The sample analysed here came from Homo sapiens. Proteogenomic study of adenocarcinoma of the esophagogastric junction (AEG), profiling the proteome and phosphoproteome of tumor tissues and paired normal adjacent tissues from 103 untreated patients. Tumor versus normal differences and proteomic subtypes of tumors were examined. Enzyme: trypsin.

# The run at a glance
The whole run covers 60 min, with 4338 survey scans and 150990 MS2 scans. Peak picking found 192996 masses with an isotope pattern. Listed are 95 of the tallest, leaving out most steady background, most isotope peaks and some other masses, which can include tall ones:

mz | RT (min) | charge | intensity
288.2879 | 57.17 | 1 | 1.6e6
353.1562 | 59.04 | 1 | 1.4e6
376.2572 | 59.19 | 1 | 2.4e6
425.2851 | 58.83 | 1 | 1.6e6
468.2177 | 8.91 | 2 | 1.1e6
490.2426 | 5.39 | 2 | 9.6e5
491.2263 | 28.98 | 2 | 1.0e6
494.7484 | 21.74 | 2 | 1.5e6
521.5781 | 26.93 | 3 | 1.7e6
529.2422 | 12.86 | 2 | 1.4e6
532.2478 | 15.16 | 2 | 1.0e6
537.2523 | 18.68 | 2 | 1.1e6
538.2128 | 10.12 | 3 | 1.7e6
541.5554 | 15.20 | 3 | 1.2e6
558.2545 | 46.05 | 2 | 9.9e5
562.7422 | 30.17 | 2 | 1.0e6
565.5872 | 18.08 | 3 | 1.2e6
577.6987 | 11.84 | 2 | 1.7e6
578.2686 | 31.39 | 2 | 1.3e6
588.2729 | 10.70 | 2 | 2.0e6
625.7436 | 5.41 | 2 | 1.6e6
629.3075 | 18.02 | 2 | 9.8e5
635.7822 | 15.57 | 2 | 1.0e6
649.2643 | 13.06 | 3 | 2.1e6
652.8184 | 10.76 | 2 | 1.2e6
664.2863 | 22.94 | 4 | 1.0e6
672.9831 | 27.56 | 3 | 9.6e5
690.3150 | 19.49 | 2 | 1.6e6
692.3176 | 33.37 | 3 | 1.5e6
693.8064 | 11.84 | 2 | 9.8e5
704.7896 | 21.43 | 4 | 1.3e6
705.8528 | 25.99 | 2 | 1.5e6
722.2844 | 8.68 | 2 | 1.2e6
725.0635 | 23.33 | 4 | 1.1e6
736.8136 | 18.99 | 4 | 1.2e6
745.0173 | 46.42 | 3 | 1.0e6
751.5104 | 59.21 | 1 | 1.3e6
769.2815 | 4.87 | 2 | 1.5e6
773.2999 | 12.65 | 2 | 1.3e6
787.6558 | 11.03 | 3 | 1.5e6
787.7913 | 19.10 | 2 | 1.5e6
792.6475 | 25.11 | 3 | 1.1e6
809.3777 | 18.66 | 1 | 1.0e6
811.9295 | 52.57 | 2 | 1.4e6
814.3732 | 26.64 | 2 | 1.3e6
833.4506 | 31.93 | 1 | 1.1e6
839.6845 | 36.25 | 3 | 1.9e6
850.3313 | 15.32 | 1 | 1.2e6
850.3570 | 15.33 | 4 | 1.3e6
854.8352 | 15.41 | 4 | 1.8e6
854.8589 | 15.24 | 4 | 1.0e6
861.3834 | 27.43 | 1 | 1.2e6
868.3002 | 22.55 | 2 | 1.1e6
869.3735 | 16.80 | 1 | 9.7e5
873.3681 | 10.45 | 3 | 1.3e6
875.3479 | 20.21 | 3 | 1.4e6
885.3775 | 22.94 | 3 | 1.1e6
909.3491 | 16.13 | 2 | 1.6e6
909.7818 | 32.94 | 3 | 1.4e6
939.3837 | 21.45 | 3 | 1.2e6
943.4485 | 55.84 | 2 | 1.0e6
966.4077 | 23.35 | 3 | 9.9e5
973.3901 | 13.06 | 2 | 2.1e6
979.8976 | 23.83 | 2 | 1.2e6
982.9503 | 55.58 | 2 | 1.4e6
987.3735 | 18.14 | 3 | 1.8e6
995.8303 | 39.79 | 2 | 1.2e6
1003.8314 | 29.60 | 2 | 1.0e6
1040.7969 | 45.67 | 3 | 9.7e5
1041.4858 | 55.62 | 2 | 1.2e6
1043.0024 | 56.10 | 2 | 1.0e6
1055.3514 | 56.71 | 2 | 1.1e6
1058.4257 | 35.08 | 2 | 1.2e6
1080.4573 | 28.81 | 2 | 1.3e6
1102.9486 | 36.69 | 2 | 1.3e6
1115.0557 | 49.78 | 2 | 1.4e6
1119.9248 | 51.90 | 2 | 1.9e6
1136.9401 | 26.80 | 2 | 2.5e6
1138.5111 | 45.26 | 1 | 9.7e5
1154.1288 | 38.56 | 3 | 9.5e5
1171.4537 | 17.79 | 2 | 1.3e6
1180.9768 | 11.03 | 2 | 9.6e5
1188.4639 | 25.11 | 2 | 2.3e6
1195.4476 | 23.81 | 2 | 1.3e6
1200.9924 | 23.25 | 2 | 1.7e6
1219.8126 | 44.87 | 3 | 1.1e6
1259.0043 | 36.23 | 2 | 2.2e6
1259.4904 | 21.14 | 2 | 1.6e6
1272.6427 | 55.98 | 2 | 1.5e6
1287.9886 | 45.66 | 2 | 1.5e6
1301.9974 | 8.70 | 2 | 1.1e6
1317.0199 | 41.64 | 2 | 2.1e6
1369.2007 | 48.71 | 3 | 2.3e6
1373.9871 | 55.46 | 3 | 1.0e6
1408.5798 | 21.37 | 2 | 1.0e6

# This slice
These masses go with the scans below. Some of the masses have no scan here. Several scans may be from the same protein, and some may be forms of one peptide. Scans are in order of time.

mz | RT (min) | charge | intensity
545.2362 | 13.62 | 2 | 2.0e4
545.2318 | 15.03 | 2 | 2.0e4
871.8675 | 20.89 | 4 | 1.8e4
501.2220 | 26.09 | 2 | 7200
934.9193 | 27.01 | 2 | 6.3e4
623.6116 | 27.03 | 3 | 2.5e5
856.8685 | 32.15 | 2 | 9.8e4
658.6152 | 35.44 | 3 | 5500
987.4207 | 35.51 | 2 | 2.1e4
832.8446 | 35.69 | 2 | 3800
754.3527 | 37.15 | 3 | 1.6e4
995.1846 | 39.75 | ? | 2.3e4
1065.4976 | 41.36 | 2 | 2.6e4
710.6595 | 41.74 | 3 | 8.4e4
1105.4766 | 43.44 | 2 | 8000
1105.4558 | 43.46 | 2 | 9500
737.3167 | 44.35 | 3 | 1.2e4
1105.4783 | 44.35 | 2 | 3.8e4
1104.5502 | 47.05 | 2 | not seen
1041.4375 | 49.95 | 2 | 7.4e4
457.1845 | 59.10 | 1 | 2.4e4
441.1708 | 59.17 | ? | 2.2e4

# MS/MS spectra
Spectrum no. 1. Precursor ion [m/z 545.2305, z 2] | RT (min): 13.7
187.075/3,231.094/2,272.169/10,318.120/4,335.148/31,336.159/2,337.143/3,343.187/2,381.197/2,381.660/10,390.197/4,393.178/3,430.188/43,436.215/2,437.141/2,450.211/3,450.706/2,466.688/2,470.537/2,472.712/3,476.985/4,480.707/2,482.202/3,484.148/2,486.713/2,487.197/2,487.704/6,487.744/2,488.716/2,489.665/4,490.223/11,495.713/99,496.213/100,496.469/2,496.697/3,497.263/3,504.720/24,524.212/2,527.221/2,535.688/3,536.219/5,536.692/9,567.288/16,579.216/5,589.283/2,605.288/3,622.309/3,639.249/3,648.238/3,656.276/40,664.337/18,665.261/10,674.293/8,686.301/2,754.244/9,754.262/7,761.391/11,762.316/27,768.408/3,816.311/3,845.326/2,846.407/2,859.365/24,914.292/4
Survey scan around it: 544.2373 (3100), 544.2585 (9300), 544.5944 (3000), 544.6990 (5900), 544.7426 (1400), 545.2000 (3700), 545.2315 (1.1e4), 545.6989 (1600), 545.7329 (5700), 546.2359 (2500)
Top hit: ETPPPES[+79.9663]PR (99%)
Interpreted peaks: 430.188 -> y7 2+ | 762.316 -> y6 | 859.365 -> y7 | 664.337 -> y6-H3PO4 | 567.288 -> y5-H3PO4 | 761.391 -> y7-H3PO4 | 381.660 -> y6 2+ | 272.169 -> y2 | 665.261 -> y5 | 536.219 -> parent-H2O 2+ | 648.238 -> y5-NH3 | 381.197 -> y7-H3PO4 2+ | 480.707 -> y8 2+ | 231.094 -> b2

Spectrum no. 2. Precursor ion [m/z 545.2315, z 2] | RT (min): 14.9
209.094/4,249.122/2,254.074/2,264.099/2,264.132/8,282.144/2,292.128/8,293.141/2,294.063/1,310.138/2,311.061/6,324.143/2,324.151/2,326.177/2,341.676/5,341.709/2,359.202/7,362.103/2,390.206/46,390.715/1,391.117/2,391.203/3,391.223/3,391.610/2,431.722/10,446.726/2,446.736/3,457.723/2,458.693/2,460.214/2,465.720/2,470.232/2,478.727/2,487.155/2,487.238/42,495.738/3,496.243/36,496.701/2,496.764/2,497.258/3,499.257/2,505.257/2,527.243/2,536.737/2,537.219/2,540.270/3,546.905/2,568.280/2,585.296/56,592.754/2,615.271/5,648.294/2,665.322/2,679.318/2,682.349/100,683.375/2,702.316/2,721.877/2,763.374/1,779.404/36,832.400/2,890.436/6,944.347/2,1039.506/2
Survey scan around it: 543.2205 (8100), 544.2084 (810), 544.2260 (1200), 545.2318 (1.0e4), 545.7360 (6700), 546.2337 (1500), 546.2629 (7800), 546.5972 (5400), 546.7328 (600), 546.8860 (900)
Top hit: ET[+79.9663]PPPESPR (99%)
Interpreted peaks: 682.349 -> y6 | 585.296 -> y5 | 390.206 -> y7 2+ | 779.404 -> y7 | 496.243 -> parent-H3PO4 2+ | 431.722 -> y8-H3PO4 2+ | 359.202 -> y3 | 311.061 -> b2 | 341.676 -> y6 2+ | 310.138 -> b3-H3PO4 | 665.322 -> y6-NH3 | 324.151 -> int. PPE | 470.232 -> y4-H2O | 568.280 -> y5-NH3 | 487.155 -> b4-H2O

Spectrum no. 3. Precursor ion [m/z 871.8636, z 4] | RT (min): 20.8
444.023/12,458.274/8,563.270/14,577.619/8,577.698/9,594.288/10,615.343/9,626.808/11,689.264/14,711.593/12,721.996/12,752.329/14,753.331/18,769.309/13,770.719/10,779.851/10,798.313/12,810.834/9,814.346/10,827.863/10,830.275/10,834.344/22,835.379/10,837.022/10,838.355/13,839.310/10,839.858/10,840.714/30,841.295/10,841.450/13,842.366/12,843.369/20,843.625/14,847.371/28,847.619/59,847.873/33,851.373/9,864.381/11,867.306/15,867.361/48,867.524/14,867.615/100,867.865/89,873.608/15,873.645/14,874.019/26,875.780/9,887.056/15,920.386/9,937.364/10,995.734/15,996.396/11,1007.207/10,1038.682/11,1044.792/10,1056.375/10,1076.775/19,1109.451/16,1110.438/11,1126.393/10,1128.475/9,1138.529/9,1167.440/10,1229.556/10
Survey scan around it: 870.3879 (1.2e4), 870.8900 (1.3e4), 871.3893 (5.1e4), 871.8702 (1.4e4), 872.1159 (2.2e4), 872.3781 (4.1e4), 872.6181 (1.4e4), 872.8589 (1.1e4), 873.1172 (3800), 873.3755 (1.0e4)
Top hit: unidentified

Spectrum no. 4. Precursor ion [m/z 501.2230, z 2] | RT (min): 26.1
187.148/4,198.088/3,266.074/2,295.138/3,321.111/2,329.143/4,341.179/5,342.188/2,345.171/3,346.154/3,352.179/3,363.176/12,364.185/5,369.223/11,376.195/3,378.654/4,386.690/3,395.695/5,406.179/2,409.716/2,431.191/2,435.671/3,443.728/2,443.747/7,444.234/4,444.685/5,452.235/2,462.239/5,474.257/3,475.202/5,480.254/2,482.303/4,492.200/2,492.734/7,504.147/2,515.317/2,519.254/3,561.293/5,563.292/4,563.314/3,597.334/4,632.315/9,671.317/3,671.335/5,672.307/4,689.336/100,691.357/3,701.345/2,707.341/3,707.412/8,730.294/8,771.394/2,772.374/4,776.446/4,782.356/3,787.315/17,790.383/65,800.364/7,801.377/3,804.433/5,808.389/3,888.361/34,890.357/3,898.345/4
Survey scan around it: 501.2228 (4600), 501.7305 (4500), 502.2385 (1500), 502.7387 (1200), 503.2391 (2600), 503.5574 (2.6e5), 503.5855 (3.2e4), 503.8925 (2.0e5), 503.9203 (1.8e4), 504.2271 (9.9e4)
Top hit: LTGS[+79.9663]TVGMR (98%)
Interpreted peaks: 689.336 -> y7-H3PO4 | 790.383 -> y8-H3PO4 | 888.361 -> y8 | 787.315 -> y7 | 363.176 -> y3 | 632.315 -> y6-H3PO4 | 730.294 -> y6 | 444.685 -> y8 2+ | 395.695 -> y8-H3PO4 2+ | 341.179 -> b4-H3PO4 | 444.234 -> y4-H2O | 563.292 -> y5 | 346.154 -> y3-NH3 | 345.171 -> y7-H3PO4 2+ | 452.235 -> parent-H3PO4 2+

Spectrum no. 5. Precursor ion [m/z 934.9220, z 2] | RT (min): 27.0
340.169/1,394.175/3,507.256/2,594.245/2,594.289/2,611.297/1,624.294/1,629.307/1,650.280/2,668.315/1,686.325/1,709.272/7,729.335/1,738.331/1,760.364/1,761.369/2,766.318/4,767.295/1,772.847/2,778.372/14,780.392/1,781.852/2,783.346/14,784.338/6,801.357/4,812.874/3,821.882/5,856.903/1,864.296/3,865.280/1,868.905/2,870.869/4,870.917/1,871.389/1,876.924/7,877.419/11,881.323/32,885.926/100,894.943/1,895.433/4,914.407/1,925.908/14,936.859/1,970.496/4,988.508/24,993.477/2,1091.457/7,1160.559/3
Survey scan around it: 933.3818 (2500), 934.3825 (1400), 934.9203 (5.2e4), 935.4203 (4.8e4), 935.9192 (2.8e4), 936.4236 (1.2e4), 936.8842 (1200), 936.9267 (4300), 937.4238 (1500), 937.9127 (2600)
Top hit: RNS[+79.9663]RDGDPLPSSLSC[+57.0215]K (99%)
Interpreted peaks: 885.926 -> parent-H3PO4 2+ | 881.323 -> b7 | 988.508 -> y9 | 925.908 -> parent-H2O 2+ | 778.372 -> y7 | 783.346 -> b7-H3PO4 | 1091.457 -> b9 | 709.272 -> b5 | 970.496 -> y9-H2O | 1160.559 -> y11 | 394.175 -> y3 | 864.296 -> b7-NH3 | 812.874 -> b15-H3PO4 2+ | 781.852 -> b14 2+ | 993.477 -> b9-H3PO4 | 507.256 -> y4 | 594.289 -> y5 | 594.245 -> b4 | 772.847 -> b14-H2O 2+ | 340.169 -> b3-H3PO4 | 611.297 -> b5-H3PO4 | 738.331 -> b13 2+ | 760.364 -> y7-H2O | 668.315 -> b6-H3PO4

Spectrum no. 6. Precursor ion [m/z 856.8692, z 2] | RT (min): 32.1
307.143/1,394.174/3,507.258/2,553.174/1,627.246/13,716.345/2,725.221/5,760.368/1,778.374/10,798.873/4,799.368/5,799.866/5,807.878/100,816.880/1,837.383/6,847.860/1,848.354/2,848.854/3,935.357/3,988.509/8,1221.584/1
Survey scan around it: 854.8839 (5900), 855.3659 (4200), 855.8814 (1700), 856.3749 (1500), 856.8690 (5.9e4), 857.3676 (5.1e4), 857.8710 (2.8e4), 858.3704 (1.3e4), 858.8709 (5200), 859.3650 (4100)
Relative to scan 5, the neutral mass is about 156.11 Da lighter. Shared peaks include scan 5's y3, y4, y7 and y9. Shifted by that mass: that scan's b5 to 553.174 (b4 here), b7 to 725.221 (b6 here), b9 to 935.357 (b8 here).
Top hit: NS[+79.9663]RDGDPLPSSLSC[+57.0215]K (99%)
Interpreted peaks: 807.878 -> parent-H3PO4 2+ | 627.246 -> b6-H3PO4 | 778.374 -> y7 | 988.509 -> y9 | 837.383 -> b8-H3PO4 | 725.221 -> b6 | 848.854 -> parent-NH3 2+ iso1 | 394.174 -> y3 | 935.357 -> b8 | 848.354 -> parent-NH3 2+ | 716.345 -> y13 2+ | 507.258 -> y4 | 760.368 -> y7-H2O | 553.174 -> b4 | 307.143 -> y2 | 847.860 -> parent-H2O 2+ | 1221.584 -> b12-H3PO4

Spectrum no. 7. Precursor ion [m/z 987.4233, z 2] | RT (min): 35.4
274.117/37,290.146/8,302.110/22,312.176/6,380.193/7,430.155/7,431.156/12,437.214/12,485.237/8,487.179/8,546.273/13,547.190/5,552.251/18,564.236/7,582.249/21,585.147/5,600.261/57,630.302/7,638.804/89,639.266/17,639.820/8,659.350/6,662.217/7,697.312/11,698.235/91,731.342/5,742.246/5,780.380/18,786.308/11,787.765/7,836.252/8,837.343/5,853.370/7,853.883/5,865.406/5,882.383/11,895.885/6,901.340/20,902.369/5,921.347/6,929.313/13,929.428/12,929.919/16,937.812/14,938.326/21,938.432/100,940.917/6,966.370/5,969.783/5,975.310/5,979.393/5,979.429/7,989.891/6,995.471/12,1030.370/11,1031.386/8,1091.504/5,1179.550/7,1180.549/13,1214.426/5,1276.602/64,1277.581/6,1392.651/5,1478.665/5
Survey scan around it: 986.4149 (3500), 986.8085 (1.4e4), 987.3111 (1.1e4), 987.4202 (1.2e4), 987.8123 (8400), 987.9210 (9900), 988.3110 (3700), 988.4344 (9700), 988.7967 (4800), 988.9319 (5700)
Top hit: LGGS[+79.9663]TSDPPSSQSFSFHR (55%) / LGGST[+79.9663]SDPPSSQSFSFHR (35%) / LGGSTS[+79.9663]DPPSSQSFSFHR (10%)
Same sequence; the site is what is uncertain.
Interpreted peaks (best match): 938.432 -> parent-H3PO4 2+ | 698.235 -> b7 | 638.804 -> y11 2+ | 1276.602 -> y11 | 600.261 -> b7-H3PO4 | 780.380 -> y6 | 546.273 -> y4 | 995.471 -> y8 | 697.312 -> b8-H3PO4 | 485.237 -> b6-H3PO4 | 853.370 -> y16-H3PO4 2+ | 630.302 -> y11-NH3 2+ | 1179.550 -> y10 | 312.176 -> y2 | 1478.665 -> y13 | 902.369 -> y16 2+

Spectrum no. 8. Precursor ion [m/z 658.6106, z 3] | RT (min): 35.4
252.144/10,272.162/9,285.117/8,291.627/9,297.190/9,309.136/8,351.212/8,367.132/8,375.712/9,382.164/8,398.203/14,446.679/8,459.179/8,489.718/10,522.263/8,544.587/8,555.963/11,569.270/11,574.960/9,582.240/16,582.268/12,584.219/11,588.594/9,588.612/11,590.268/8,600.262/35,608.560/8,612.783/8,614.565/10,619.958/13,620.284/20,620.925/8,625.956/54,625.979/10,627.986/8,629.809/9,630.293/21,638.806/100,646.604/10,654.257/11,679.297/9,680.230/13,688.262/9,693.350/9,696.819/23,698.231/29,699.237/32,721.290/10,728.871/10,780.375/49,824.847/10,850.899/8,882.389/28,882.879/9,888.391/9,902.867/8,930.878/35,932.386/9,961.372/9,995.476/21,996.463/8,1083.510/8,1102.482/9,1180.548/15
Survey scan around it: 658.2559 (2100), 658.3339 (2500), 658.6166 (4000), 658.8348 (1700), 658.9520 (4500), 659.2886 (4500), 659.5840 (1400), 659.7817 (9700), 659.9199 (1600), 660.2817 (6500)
Top hit: LGGS[+79.9663]TSDPPSSQSFSFHR (55%) / LGGST[+79.9663]SDPPSSQSFSFHR (20%) / LGGSTS[+79.9663]DPPSSQSFSFHR (10%)
Same sequence; the site is what is uncertain.
Interpreted peaks (best match): 638.806 -> y11 2+ | 625.956 -> parent-H3PO4 3+ | 780.375 -> y6 | 600.262 -> b7-H3PO4 | 930.878 -> y17 2+ | 698.231 -> b7 | 630.293 -> y11-NH3 2+ | 995.476 -> y8 | 398.203 -> b5-H3PO4 | 680.230 -> b7-H2O | 489.718 -> y8-NH3 2+ | 693.350 -> y5 | 629.809 -> y11-H2O 2+ | 961.372 -> b10-H2O | 620.925 -> y17 3+

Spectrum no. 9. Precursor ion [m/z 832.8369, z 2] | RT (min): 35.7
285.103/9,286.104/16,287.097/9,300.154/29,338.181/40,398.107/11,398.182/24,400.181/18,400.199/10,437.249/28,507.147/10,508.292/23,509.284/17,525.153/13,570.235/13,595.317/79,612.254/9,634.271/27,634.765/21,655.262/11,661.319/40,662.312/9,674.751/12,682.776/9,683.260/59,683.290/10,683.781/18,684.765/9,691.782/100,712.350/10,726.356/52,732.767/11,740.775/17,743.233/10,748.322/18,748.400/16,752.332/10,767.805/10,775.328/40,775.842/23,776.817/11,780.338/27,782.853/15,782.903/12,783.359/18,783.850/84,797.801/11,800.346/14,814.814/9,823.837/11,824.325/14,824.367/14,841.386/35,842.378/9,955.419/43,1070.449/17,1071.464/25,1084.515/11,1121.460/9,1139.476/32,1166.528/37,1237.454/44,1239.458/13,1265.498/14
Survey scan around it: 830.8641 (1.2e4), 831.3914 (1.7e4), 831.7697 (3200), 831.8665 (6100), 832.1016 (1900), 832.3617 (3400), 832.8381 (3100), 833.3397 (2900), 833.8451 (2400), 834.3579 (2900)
Top hit: ALDQS[+79.9663]DNDMSAVYR (99%)
Interpreted peaks: 691.782 -> y12-H3PO4 2+ | 783.850 -> parent-H3PO4 2+ | 595.317 -> y5 | 683.260 -> y11 2+ | 726.356 -> y6 | 1237.454 -> y10 | 955.419 -> y8 | 338.181 -> y2 | 841.386 -> y7 | 1139.476 -> y10-H3PO4 | 300.154 -> b3 | 437.249 -> y3 | 634.271 -> y11-H3PO4 2+ | 508.292 -> y4 | 748.322 -> y13-H3PO4 2+ | 1070.449 -> y9 | 740.775 -> y12 2+ | 824.367 -> y7-NH3 | 824.325 -> parent-NH3 2+ | 570.235 -> y10-H3PO4 2+ | 674.751 -> y11-NH3 2+ | 823.837 -> parent-H2O 2+ | 612.254 -> b6-H3PO4

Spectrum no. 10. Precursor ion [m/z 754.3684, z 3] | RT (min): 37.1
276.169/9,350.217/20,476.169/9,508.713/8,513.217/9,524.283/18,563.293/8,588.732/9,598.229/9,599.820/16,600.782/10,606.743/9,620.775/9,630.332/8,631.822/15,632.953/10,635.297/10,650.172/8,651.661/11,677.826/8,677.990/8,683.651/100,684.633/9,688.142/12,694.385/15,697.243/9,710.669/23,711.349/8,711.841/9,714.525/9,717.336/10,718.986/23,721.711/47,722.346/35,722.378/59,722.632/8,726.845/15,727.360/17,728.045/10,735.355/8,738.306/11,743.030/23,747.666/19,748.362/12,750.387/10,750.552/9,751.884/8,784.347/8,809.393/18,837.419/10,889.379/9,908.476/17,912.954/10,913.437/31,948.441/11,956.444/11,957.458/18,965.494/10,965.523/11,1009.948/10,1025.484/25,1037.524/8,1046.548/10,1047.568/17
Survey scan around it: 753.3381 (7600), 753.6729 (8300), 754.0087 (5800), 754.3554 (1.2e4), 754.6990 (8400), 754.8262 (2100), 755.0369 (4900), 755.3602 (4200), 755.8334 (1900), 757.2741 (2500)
Top hit: LVHSGPGKGS[+79.9663]PQAGVDLSFATR (55%) / LVHS[+79.9663]GPGKGSPQAGVDLSFATR (35%)
Same sequence; the site is what is uncertain.
Interpreted peaks (best match): 683.651 -> y20 3+ | 721.711 -> parent-H3PO4 3+ | 350.217 -> b3 | 908.476 -> y8 | 599.820 -> b13-H3PO4 2+ | 726.845 -> b15 2+ | 694.385 -> y6 | 748.362 -> parent-H2O 3+ | 956.444 -> y19 2+ | 965.494 -> y9 | 276.169 -> y2 | 630.332 -> b7-H2O | 784.347 -> b16 2+ | 563.293 -> y5-H2O

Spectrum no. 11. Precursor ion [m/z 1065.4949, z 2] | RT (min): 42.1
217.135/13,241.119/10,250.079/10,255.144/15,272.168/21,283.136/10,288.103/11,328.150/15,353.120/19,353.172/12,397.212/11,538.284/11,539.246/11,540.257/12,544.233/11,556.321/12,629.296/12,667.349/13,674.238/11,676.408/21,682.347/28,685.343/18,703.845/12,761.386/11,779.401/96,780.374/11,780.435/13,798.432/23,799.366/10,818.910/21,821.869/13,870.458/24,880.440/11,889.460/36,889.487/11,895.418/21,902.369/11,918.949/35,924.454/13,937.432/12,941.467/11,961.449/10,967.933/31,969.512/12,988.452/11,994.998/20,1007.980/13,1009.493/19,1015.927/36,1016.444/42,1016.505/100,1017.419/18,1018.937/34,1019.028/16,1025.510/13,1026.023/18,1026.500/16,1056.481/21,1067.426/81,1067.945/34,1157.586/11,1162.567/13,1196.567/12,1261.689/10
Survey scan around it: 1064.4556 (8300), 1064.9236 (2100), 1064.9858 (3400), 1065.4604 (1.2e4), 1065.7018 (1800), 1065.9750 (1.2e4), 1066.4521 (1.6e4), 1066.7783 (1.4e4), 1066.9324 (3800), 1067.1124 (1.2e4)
Top hit: KGSPVSEIGWET[+79.9663]PPPESPR (70%) / KGS[+79.9663]PVSEIGWETPPPESPR (15%) / none of these (15%)
Same sequence; the site is what is uncertain.
Interpreted peaks (best match): 1016.505 -> parent-H3PO4 2+ | 779.401 -> y7 | 682.347 -> y6 | 798.432 -> b8 | 1056.481 -> parent-H2O 2+ | 272.168 -> y2 | 685.343 -> b7 | 255.144 -> b3-H2O | 780.435 -> b8-H2O | 667.349 -> b7-H2O | 821.869 -> b15 2+ | 353.172 -> b4-NH3 | 880.440 -> y16-H3PO4 2+ | 761.386 -> y7-H2O | 538.284 -> b6-H2O

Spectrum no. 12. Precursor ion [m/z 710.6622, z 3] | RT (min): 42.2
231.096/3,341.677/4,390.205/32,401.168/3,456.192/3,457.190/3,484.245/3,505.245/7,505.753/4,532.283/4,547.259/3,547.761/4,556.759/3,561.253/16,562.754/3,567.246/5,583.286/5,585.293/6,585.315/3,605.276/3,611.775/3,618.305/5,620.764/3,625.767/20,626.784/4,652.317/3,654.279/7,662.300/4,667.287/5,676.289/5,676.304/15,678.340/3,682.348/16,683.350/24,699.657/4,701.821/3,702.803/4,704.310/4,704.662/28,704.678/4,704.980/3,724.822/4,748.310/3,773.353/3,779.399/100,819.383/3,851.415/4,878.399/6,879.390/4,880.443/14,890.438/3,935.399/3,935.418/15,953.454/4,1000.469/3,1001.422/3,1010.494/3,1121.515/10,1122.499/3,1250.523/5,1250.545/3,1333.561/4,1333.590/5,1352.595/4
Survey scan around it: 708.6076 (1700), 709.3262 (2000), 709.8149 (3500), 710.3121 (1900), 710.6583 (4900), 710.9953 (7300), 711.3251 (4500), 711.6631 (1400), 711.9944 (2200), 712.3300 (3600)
Relative to scan 2, the neutral mass is about 1040.52 Da heavier. Recurring here: that scan's y5, y6, y6 2+, y7 and y7 2+.
Top hit: KGS[+79.9663]PVSEIGWETPPPESPR (60%) / KGSPVS[+79.9663]EIGWETPPPESPR (30%)
Same sequence; the site is what is uncertain.
Interpreted peaks (best match): 779.399 -> y7 | 390.205 -> y7 2+ | 704.662 -> parent-H2O 3+ | 683.350 -> y12 2+ | 625.767 -> b11 2+ | 682.348 -> y6 | 561.253 -> b10 2+ | 676.304 -> b12 2+ | 935.418 -> b9 | 880.443 -> y8 | 1121.515 -> b10 | 505.245 -> y9 2+ | 585.293 -> y5 | 878.399 -> b8 | 1333.590 -> b12-H2O | 667.287 -> b12-H2O 2+ | 341.677 -> y6 2+ | 724.822 -> b13 2+ | 704.980 -> parent-NH3 3+ | 231.096 -> int. ET | 773.353 -> b14 2+ | 1250.545 -> b11

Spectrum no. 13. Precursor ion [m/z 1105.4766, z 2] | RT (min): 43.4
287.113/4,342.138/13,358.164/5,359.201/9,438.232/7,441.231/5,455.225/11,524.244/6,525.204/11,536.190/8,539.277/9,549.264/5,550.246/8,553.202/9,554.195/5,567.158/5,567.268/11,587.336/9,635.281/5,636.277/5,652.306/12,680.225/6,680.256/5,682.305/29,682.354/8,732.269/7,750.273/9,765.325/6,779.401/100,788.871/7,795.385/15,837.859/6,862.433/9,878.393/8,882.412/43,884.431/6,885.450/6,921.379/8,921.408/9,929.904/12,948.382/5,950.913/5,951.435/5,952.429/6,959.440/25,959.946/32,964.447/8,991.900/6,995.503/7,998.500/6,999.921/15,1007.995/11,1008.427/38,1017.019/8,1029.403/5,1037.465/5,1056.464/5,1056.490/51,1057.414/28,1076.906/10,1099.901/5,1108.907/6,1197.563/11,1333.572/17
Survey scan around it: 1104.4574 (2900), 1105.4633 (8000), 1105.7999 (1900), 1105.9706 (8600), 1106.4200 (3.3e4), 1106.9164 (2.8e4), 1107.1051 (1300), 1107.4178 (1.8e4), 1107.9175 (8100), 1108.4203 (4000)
Compared with scan 2, this peptide measures about 1120.49 Da heavier. The peaks in common include scan 2's y3, y6 and y7.
Top hit: KGS[+79.9663]PVSEIGWET[+79.9663]PPPESPR (70%) / KGSPVS[+79.9663]EIGWET[+79.9663]PPPESPR (20%)
Same sequence; the site is what is uncertain.
Interpreted peaks (best match): 779.401 -> y7 | 1056.490 -> parent-H3PO4 2+ | 1333.572 -> b12-H3PO4 | 359.201 -> y3 | 862.433 -> y8-H3PO4 | 682.354 -> y6 | 878.393 -> b8 | 765.325 -> b7 | 636.277 -> b6

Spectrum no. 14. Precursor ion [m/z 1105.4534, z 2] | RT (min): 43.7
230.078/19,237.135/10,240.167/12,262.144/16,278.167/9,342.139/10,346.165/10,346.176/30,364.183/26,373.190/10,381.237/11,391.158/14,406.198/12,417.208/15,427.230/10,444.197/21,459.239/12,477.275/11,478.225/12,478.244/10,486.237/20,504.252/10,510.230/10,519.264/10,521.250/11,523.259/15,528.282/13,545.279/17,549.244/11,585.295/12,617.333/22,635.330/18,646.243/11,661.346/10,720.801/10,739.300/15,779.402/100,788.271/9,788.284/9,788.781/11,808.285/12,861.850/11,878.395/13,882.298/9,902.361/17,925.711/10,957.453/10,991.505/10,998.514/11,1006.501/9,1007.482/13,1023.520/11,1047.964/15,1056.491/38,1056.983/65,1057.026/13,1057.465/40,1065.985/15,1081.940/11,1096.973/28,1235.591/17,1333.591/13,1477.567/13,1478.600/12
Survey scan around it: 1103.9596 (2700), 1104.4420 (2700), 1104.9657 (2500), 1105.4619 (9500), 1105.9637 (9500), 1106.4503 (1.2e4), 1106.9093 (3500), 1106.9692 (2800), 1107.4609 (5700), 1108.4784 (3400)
Top hit: KGS[+79.9663]PVSEIGWET[+79.9663]PPPESPR (80%) / KGSPVS[+79.9663]EIGWET[+79.9663]PPPESPR (10%)
Same sequence; the site is what is uncertain.
Interpreted peaks (best match): 779.402 -> y7 | 1056.491 -> parent-H3PO4 2+ | 1096.973 -> parent-NH3 2+ | 878.395 -> b8 | 1333.591 -> b12-H3PO4 | 585.295 -> y5 | 861.850 -> b15 2+ | 549.244 -> b5 | 1023.520 -> b10-H3PO4

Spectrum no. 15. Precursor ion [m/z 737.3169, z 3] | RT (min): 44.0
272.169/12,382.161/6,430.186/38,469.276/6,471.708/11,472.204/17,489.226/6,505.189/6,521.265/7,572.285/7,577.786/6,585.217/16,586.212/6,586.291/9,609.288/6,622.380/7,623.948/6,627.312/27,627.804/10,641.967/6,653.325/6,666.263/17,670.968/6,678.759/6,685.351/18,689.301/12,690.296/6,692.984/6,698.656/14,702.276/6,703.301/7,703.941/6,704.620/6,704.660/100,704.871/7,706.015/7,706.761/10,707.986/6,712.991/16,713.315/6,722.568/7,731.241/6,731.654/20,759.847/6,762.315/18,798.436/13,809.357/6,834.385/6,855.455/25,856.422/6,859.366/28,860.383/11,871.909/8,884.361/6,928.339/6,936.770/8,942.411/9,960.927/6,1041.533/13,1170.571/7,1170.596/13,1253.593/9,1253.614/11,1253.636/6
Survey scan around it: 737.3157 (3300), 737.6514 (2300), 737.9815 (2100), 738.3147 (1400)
Relative to scan 1, this peptide measures about 1120.48 Da heavier. Shared peaks include scan 1's y2, y6, y7 and y7 2+.
Top hit: KGSPVSEIGWET[+79.9663]PPPES[+79.9663]PR (99%)
Interpreted peaks: 704.660 -> parent-H3PO4 3+ | 430.186 -> y7 2+ | 859.366 -> y7 | 627.312 -> b12-H3PO4 2+ | 855.455 -> b9 | 731.654 -> parent-NH3 3+ | 762.315 -> y6 | 685.351 -> b7 | 585.217 -> y9 2+ | 798.436 -> b8 | 1041.533 -> b10 | 272.169 -> y2 | 1253.614 -> b12-H3PO4 | 471.708 -> y8-H3PO4 2+ | 706.761 -> y11 2+ | 942.411 -> y8-H3PO4 | 1170.571 -> b11 | 521.265 -> b10 2+ | 469.276 -> b5

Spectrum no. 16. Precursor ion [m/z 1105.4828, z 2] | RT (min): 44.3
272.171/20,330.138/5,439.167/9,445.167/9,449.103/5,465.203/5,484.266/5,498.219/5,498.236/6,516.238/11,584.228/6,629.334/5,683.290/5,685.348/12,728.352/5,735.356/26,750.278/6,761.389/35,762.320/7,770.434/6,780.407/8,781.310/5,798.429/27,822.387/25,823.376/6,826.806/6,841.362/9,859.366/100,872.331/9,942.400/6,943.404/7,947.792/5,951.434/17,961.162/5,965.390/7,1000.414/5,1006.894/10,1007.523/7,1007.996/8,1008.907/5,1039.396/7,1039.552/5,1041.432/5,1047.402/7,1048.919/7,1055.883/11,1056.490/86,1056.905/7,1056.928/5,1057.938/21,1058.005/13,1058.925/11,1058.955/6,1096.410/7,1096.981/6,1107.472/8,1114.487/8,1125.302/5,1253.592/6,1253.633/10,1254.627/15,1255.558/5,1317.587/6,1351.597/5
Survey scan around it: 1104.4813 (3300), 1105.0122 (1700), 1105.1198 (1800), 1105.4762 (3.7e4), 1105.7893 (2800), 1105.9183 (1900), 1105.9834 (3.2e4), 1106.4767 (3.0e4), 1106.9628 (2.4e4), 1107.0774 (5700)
The same neutral mass as scan 15, in a different charge state and at about the same time. Recurring here: that scan's b7, b8, y2, y6 and y7.
Top hit: KGSPVSEIGWET[+79.9663]PPPES[+79.9663]PR (90%)
Interpreted peaks: 859.366 -> y7 | 1056.490 -> parent-H3PO4 2+ | 761.389 -> y7-H3PO4 | 798.429 -> b8 | 272.171 -> y2 | 685.348 -> b7 | 841.362 -> y7-H2O | 439.167 -> y3 | 762.320 -> y6 | 770.434 -> a8 | 942.400 -> y8-H3PO4 | 1041.432 -> y18 2+ | 1351.597 -> b12

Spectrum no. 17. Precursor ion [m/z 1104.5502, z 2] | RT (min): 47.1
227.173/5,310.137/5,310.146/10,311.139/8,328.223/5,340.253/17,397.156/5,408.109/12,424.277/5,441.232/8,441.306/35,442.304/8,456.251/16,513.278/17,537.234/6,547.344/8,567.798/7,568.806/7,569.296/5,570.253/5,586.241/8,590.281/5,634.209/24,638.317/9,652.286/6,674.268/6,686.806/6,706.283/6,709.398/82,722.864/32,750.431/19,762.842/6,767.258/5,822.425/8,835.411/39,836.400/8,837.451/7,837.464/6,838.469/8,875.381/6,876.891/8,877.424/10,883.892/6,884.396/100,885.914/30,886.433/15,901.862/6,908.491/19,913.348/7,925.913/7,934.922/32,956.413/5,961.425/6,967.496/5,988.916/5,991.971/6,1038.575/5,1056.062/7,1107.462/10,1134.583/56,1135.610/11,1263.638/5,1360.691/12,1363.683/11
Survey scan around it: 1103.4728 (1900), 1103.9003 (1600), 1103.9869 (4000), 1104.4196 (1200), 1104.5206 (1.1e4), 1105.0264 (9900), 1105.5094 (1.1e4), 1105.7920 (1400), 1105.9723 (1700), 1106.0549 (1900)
Top hit: LIITPET[+79.9663]PEPEAQPVGPPSR (99%)
Interpreted peaks: 884.396 -> y16 2+ | 709.398 -> y7 | 1134.583 -> y11 | 835.411 -> y16-H3PO4 2+ | 441.306 -> b4 | 934.922 -> y17 2+ | 634.209 -> int. PET[+79.9663]PE | 750.431 -> b7-H3PO4 | 908.491 -> y9 | 513.278 -> y5 | 340.253 -> b3 | 456.251 -> y4 | 1360.691 -> y13 | 441.232 -> int. ITPE | 567.798 -> y11 2+ | 925.913 -> y17-H2O 2+ | 837.464 -> y8 | 875.381 -> y16-H2O 2+ | 762.842 -> y14-NH3 2+ | 227.173 -> b2 | 1263.638 -> y12 | 328.223 -> int. IIT

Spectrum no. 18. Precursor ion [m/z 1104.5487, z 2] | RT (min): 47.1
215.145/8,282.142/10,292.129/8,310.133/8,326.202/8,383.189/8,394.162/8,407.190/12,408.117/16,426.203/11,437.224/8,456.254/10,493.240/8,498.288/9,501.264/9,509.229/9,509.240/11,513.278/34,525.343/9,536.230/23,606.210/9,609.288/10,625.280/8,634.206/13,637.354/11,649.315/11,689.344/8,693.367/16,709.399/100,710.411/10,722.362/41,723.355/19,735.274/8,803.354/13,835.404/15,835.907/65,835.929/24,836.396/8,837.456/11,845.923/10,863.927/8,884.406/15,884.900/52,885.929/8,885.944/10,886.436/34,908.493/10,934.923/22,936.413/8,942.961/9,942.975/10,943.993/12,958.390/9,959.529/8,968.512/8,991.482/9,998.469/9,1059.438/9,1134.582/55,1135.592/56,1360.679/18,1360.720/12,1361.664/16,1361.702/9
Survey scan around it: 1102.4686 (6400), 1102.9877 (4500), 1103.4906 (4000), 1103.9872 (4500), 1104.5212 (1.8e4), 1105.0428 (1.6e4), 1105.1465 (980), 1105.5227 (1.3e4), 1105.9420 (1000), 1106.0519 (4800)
The same precursor as scan 17 and at about the same time. Recurring here: that scan's y5, y7, y8, y9, y11, y13, y16 2+ and y17 2+.
Top hit: LIITPET[+79.9663]PEPEAQPVGPPSR (99%)
Interpreted peaks: 709.399 -> y7 | 1135.592 -> y11 iso1 | 1134.582 -> y11 | 722.362 -> y14-H3PO4 2+ | 513.278 -> y5 | 934.923 -> y17 2+ | 1360.679 -> y13 | 408.117 -> int. PET[+79.9663] | 835.404 -> y16-H3PO4 2+ | 884.406 -> y16 2+ | 837.456 -> y8 | 456.254 -> y4 | 908.493 -> y9 | 885.929 -> y17-H3PO4 2+

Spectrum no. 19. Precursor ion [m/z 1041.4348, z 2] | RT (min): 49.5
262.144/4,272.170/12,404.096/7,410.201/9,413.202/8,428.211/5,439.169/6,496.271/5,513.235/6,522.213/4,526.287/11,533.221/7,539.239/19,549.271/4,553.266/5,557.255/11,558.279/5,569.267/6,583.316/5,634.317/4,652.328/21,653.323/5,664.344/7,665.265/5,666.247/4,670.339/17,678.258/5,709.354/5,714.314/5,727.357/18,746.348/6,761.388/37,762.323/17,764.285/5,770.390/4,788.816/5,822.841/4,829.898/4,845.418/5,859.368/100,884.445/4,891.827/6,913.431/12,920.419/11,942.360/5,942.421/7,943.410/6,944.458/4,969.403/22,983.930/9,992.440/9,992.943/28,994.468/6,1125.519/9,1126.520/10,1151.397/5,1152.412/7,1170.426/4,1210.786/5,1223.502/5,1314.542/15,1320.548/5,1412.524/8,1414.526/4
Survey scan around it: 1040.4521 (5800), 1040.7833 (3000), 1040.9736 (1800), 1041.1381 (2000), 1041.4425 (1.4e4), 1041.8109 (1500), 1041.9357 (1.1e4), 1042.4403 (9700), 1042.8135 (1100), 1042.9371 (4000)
Relative to scan 15, this peptide measures about 128.07 Da lighter. The peaks in common include scan 15's y2, y6 and y7.
Top hit: GSPVSEIGWET[+79.9663]PPPES[+79.9663]PR (99%)
Interpreted peaks: 859.368 -> y7 | 761.388 -> y7-H3PO4 | 969.403 -> y16 2+ | 652.328 -> b7-H2O | 539.239 -> b6-H2O | 727.357 -> b8 | 670.339 -> b7 | 762.323 -> y6 | 1314.542 -> y11-H3PO4 | 913.431 -> b9 | 272.170 -> y2 | 526.287 -> int. PVSEI | 920.419 -> y16-H3PO4 2+ | 557.255 -> b6 | 1126.520 -> b11-H3PO4 iso1 | 1125.519 -> b11-H3PO4 | 992.440 -> parent-H3PO4 2+ | 410.201 -> b5-H2O | 1412.524 -> y11 | 413.202 -> int. PVSE | 664.344 -> y6-H3PO4 | 1152.412 -> y9-NH3 | 439.169 -> y3 | 1223.502 -> b11 | 714.314 -> y12-H3PO4 2+ | 665.265 -> y5 | 1320.548 -> b12 | 428.211 -> b5 | 709.354 -> b8-H2O | 1151.397 -> y9-H2O | 678.258 -> y10 2+

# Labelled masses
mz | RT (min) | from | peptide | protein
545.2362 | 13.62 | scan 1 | ETPPPES[+79.9663]PR | SNTB1
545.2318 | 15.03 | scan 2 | ET[+79.9663]PPPESPR | SNTB1
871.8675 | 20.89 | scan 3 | unlabelled | -
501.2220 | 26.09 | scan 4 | LTGS[+79.9663]TVGMR | MVD
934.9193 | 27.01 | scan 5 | RNS[+79.9663]RDGDPLPSSLSC[+57.0215]K | MVD
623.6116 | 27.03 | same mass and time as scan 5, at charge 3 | RNS[+79.9663]RDGDPLPSSLSC[+57.0215]K | MVD
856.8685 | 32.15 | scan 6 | NS[+79.9663]RDGDPLPSSLSC[+57.0215]K | MVD
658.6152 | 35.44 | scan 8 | LGGS[+79.9663]TSDPPSSQSFSFHR (site uncertain) | SNTB1
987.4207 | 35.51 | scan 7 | LGGS[+79.9663]TSDPPSSQSFSFHR (site uncertain) | SNTB1
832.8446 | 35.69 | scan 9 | ALDQS[+79.9663]DNDMSAVYR | GLYR1
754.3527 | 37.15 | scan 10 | LVHSGPGKGS[+79.9663]PQAGVDLSFATR (site uncertain) | SNTB1
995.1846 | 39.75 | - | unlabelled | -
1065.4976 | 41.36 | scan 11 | KGSPVSEIGWET[+79.9663]PPPESPR (site uncertain) | SNTB1
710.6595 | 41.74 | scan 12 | KGS[+79.9663]PVSEIGWETPPPESPR (site uncertain) | SNTB1
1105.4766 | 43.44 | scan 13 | KGS[+79.9663]PVSEIGWET[+79.9663]PPPESPR (site uncertain) | SNTB1
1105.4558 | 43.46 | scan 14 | KGS[+79.9663]PVSEIGWET[+79.9663]PPPESPR (site uncertain) | SNTB1
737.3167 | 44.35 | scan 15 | KGSPVSEIGWET[+79.9663]PPPES[+79.9663]PR | SNTB1
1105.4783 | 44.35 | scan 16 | KGSPVSEIGWET[+79.9663]PPPES[+79.9663]PR | SNTB1
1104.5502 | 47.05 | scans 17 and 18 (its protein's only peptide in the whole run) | LIITPET[+79.9663]PEPEAQPVGPPSR | ITPKC (rests on one peptide)
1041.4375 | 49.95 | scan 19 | GSPVSEIGWET[+79.9663]PPPES[+79.9663]PR | SNTB1
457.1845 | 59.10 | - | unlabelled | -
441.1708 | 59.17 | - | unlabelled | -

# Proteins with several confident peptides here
- Scans 1, 2, 7, 8, 10, 11, 12, 13, 14, 15, 16 and 19: 5 peptides of Beta-1-syntrophin (SNTB1, Q13884). These scans cover residues 203-239 and 380-401 of its 538 residues.
- Scans 4, 5 and 6: 3 peptides of Diphosphomevalonate decarboxylase (MVD, P53602). These scans cover residues 94-109 and 208-216 of its 400 residues.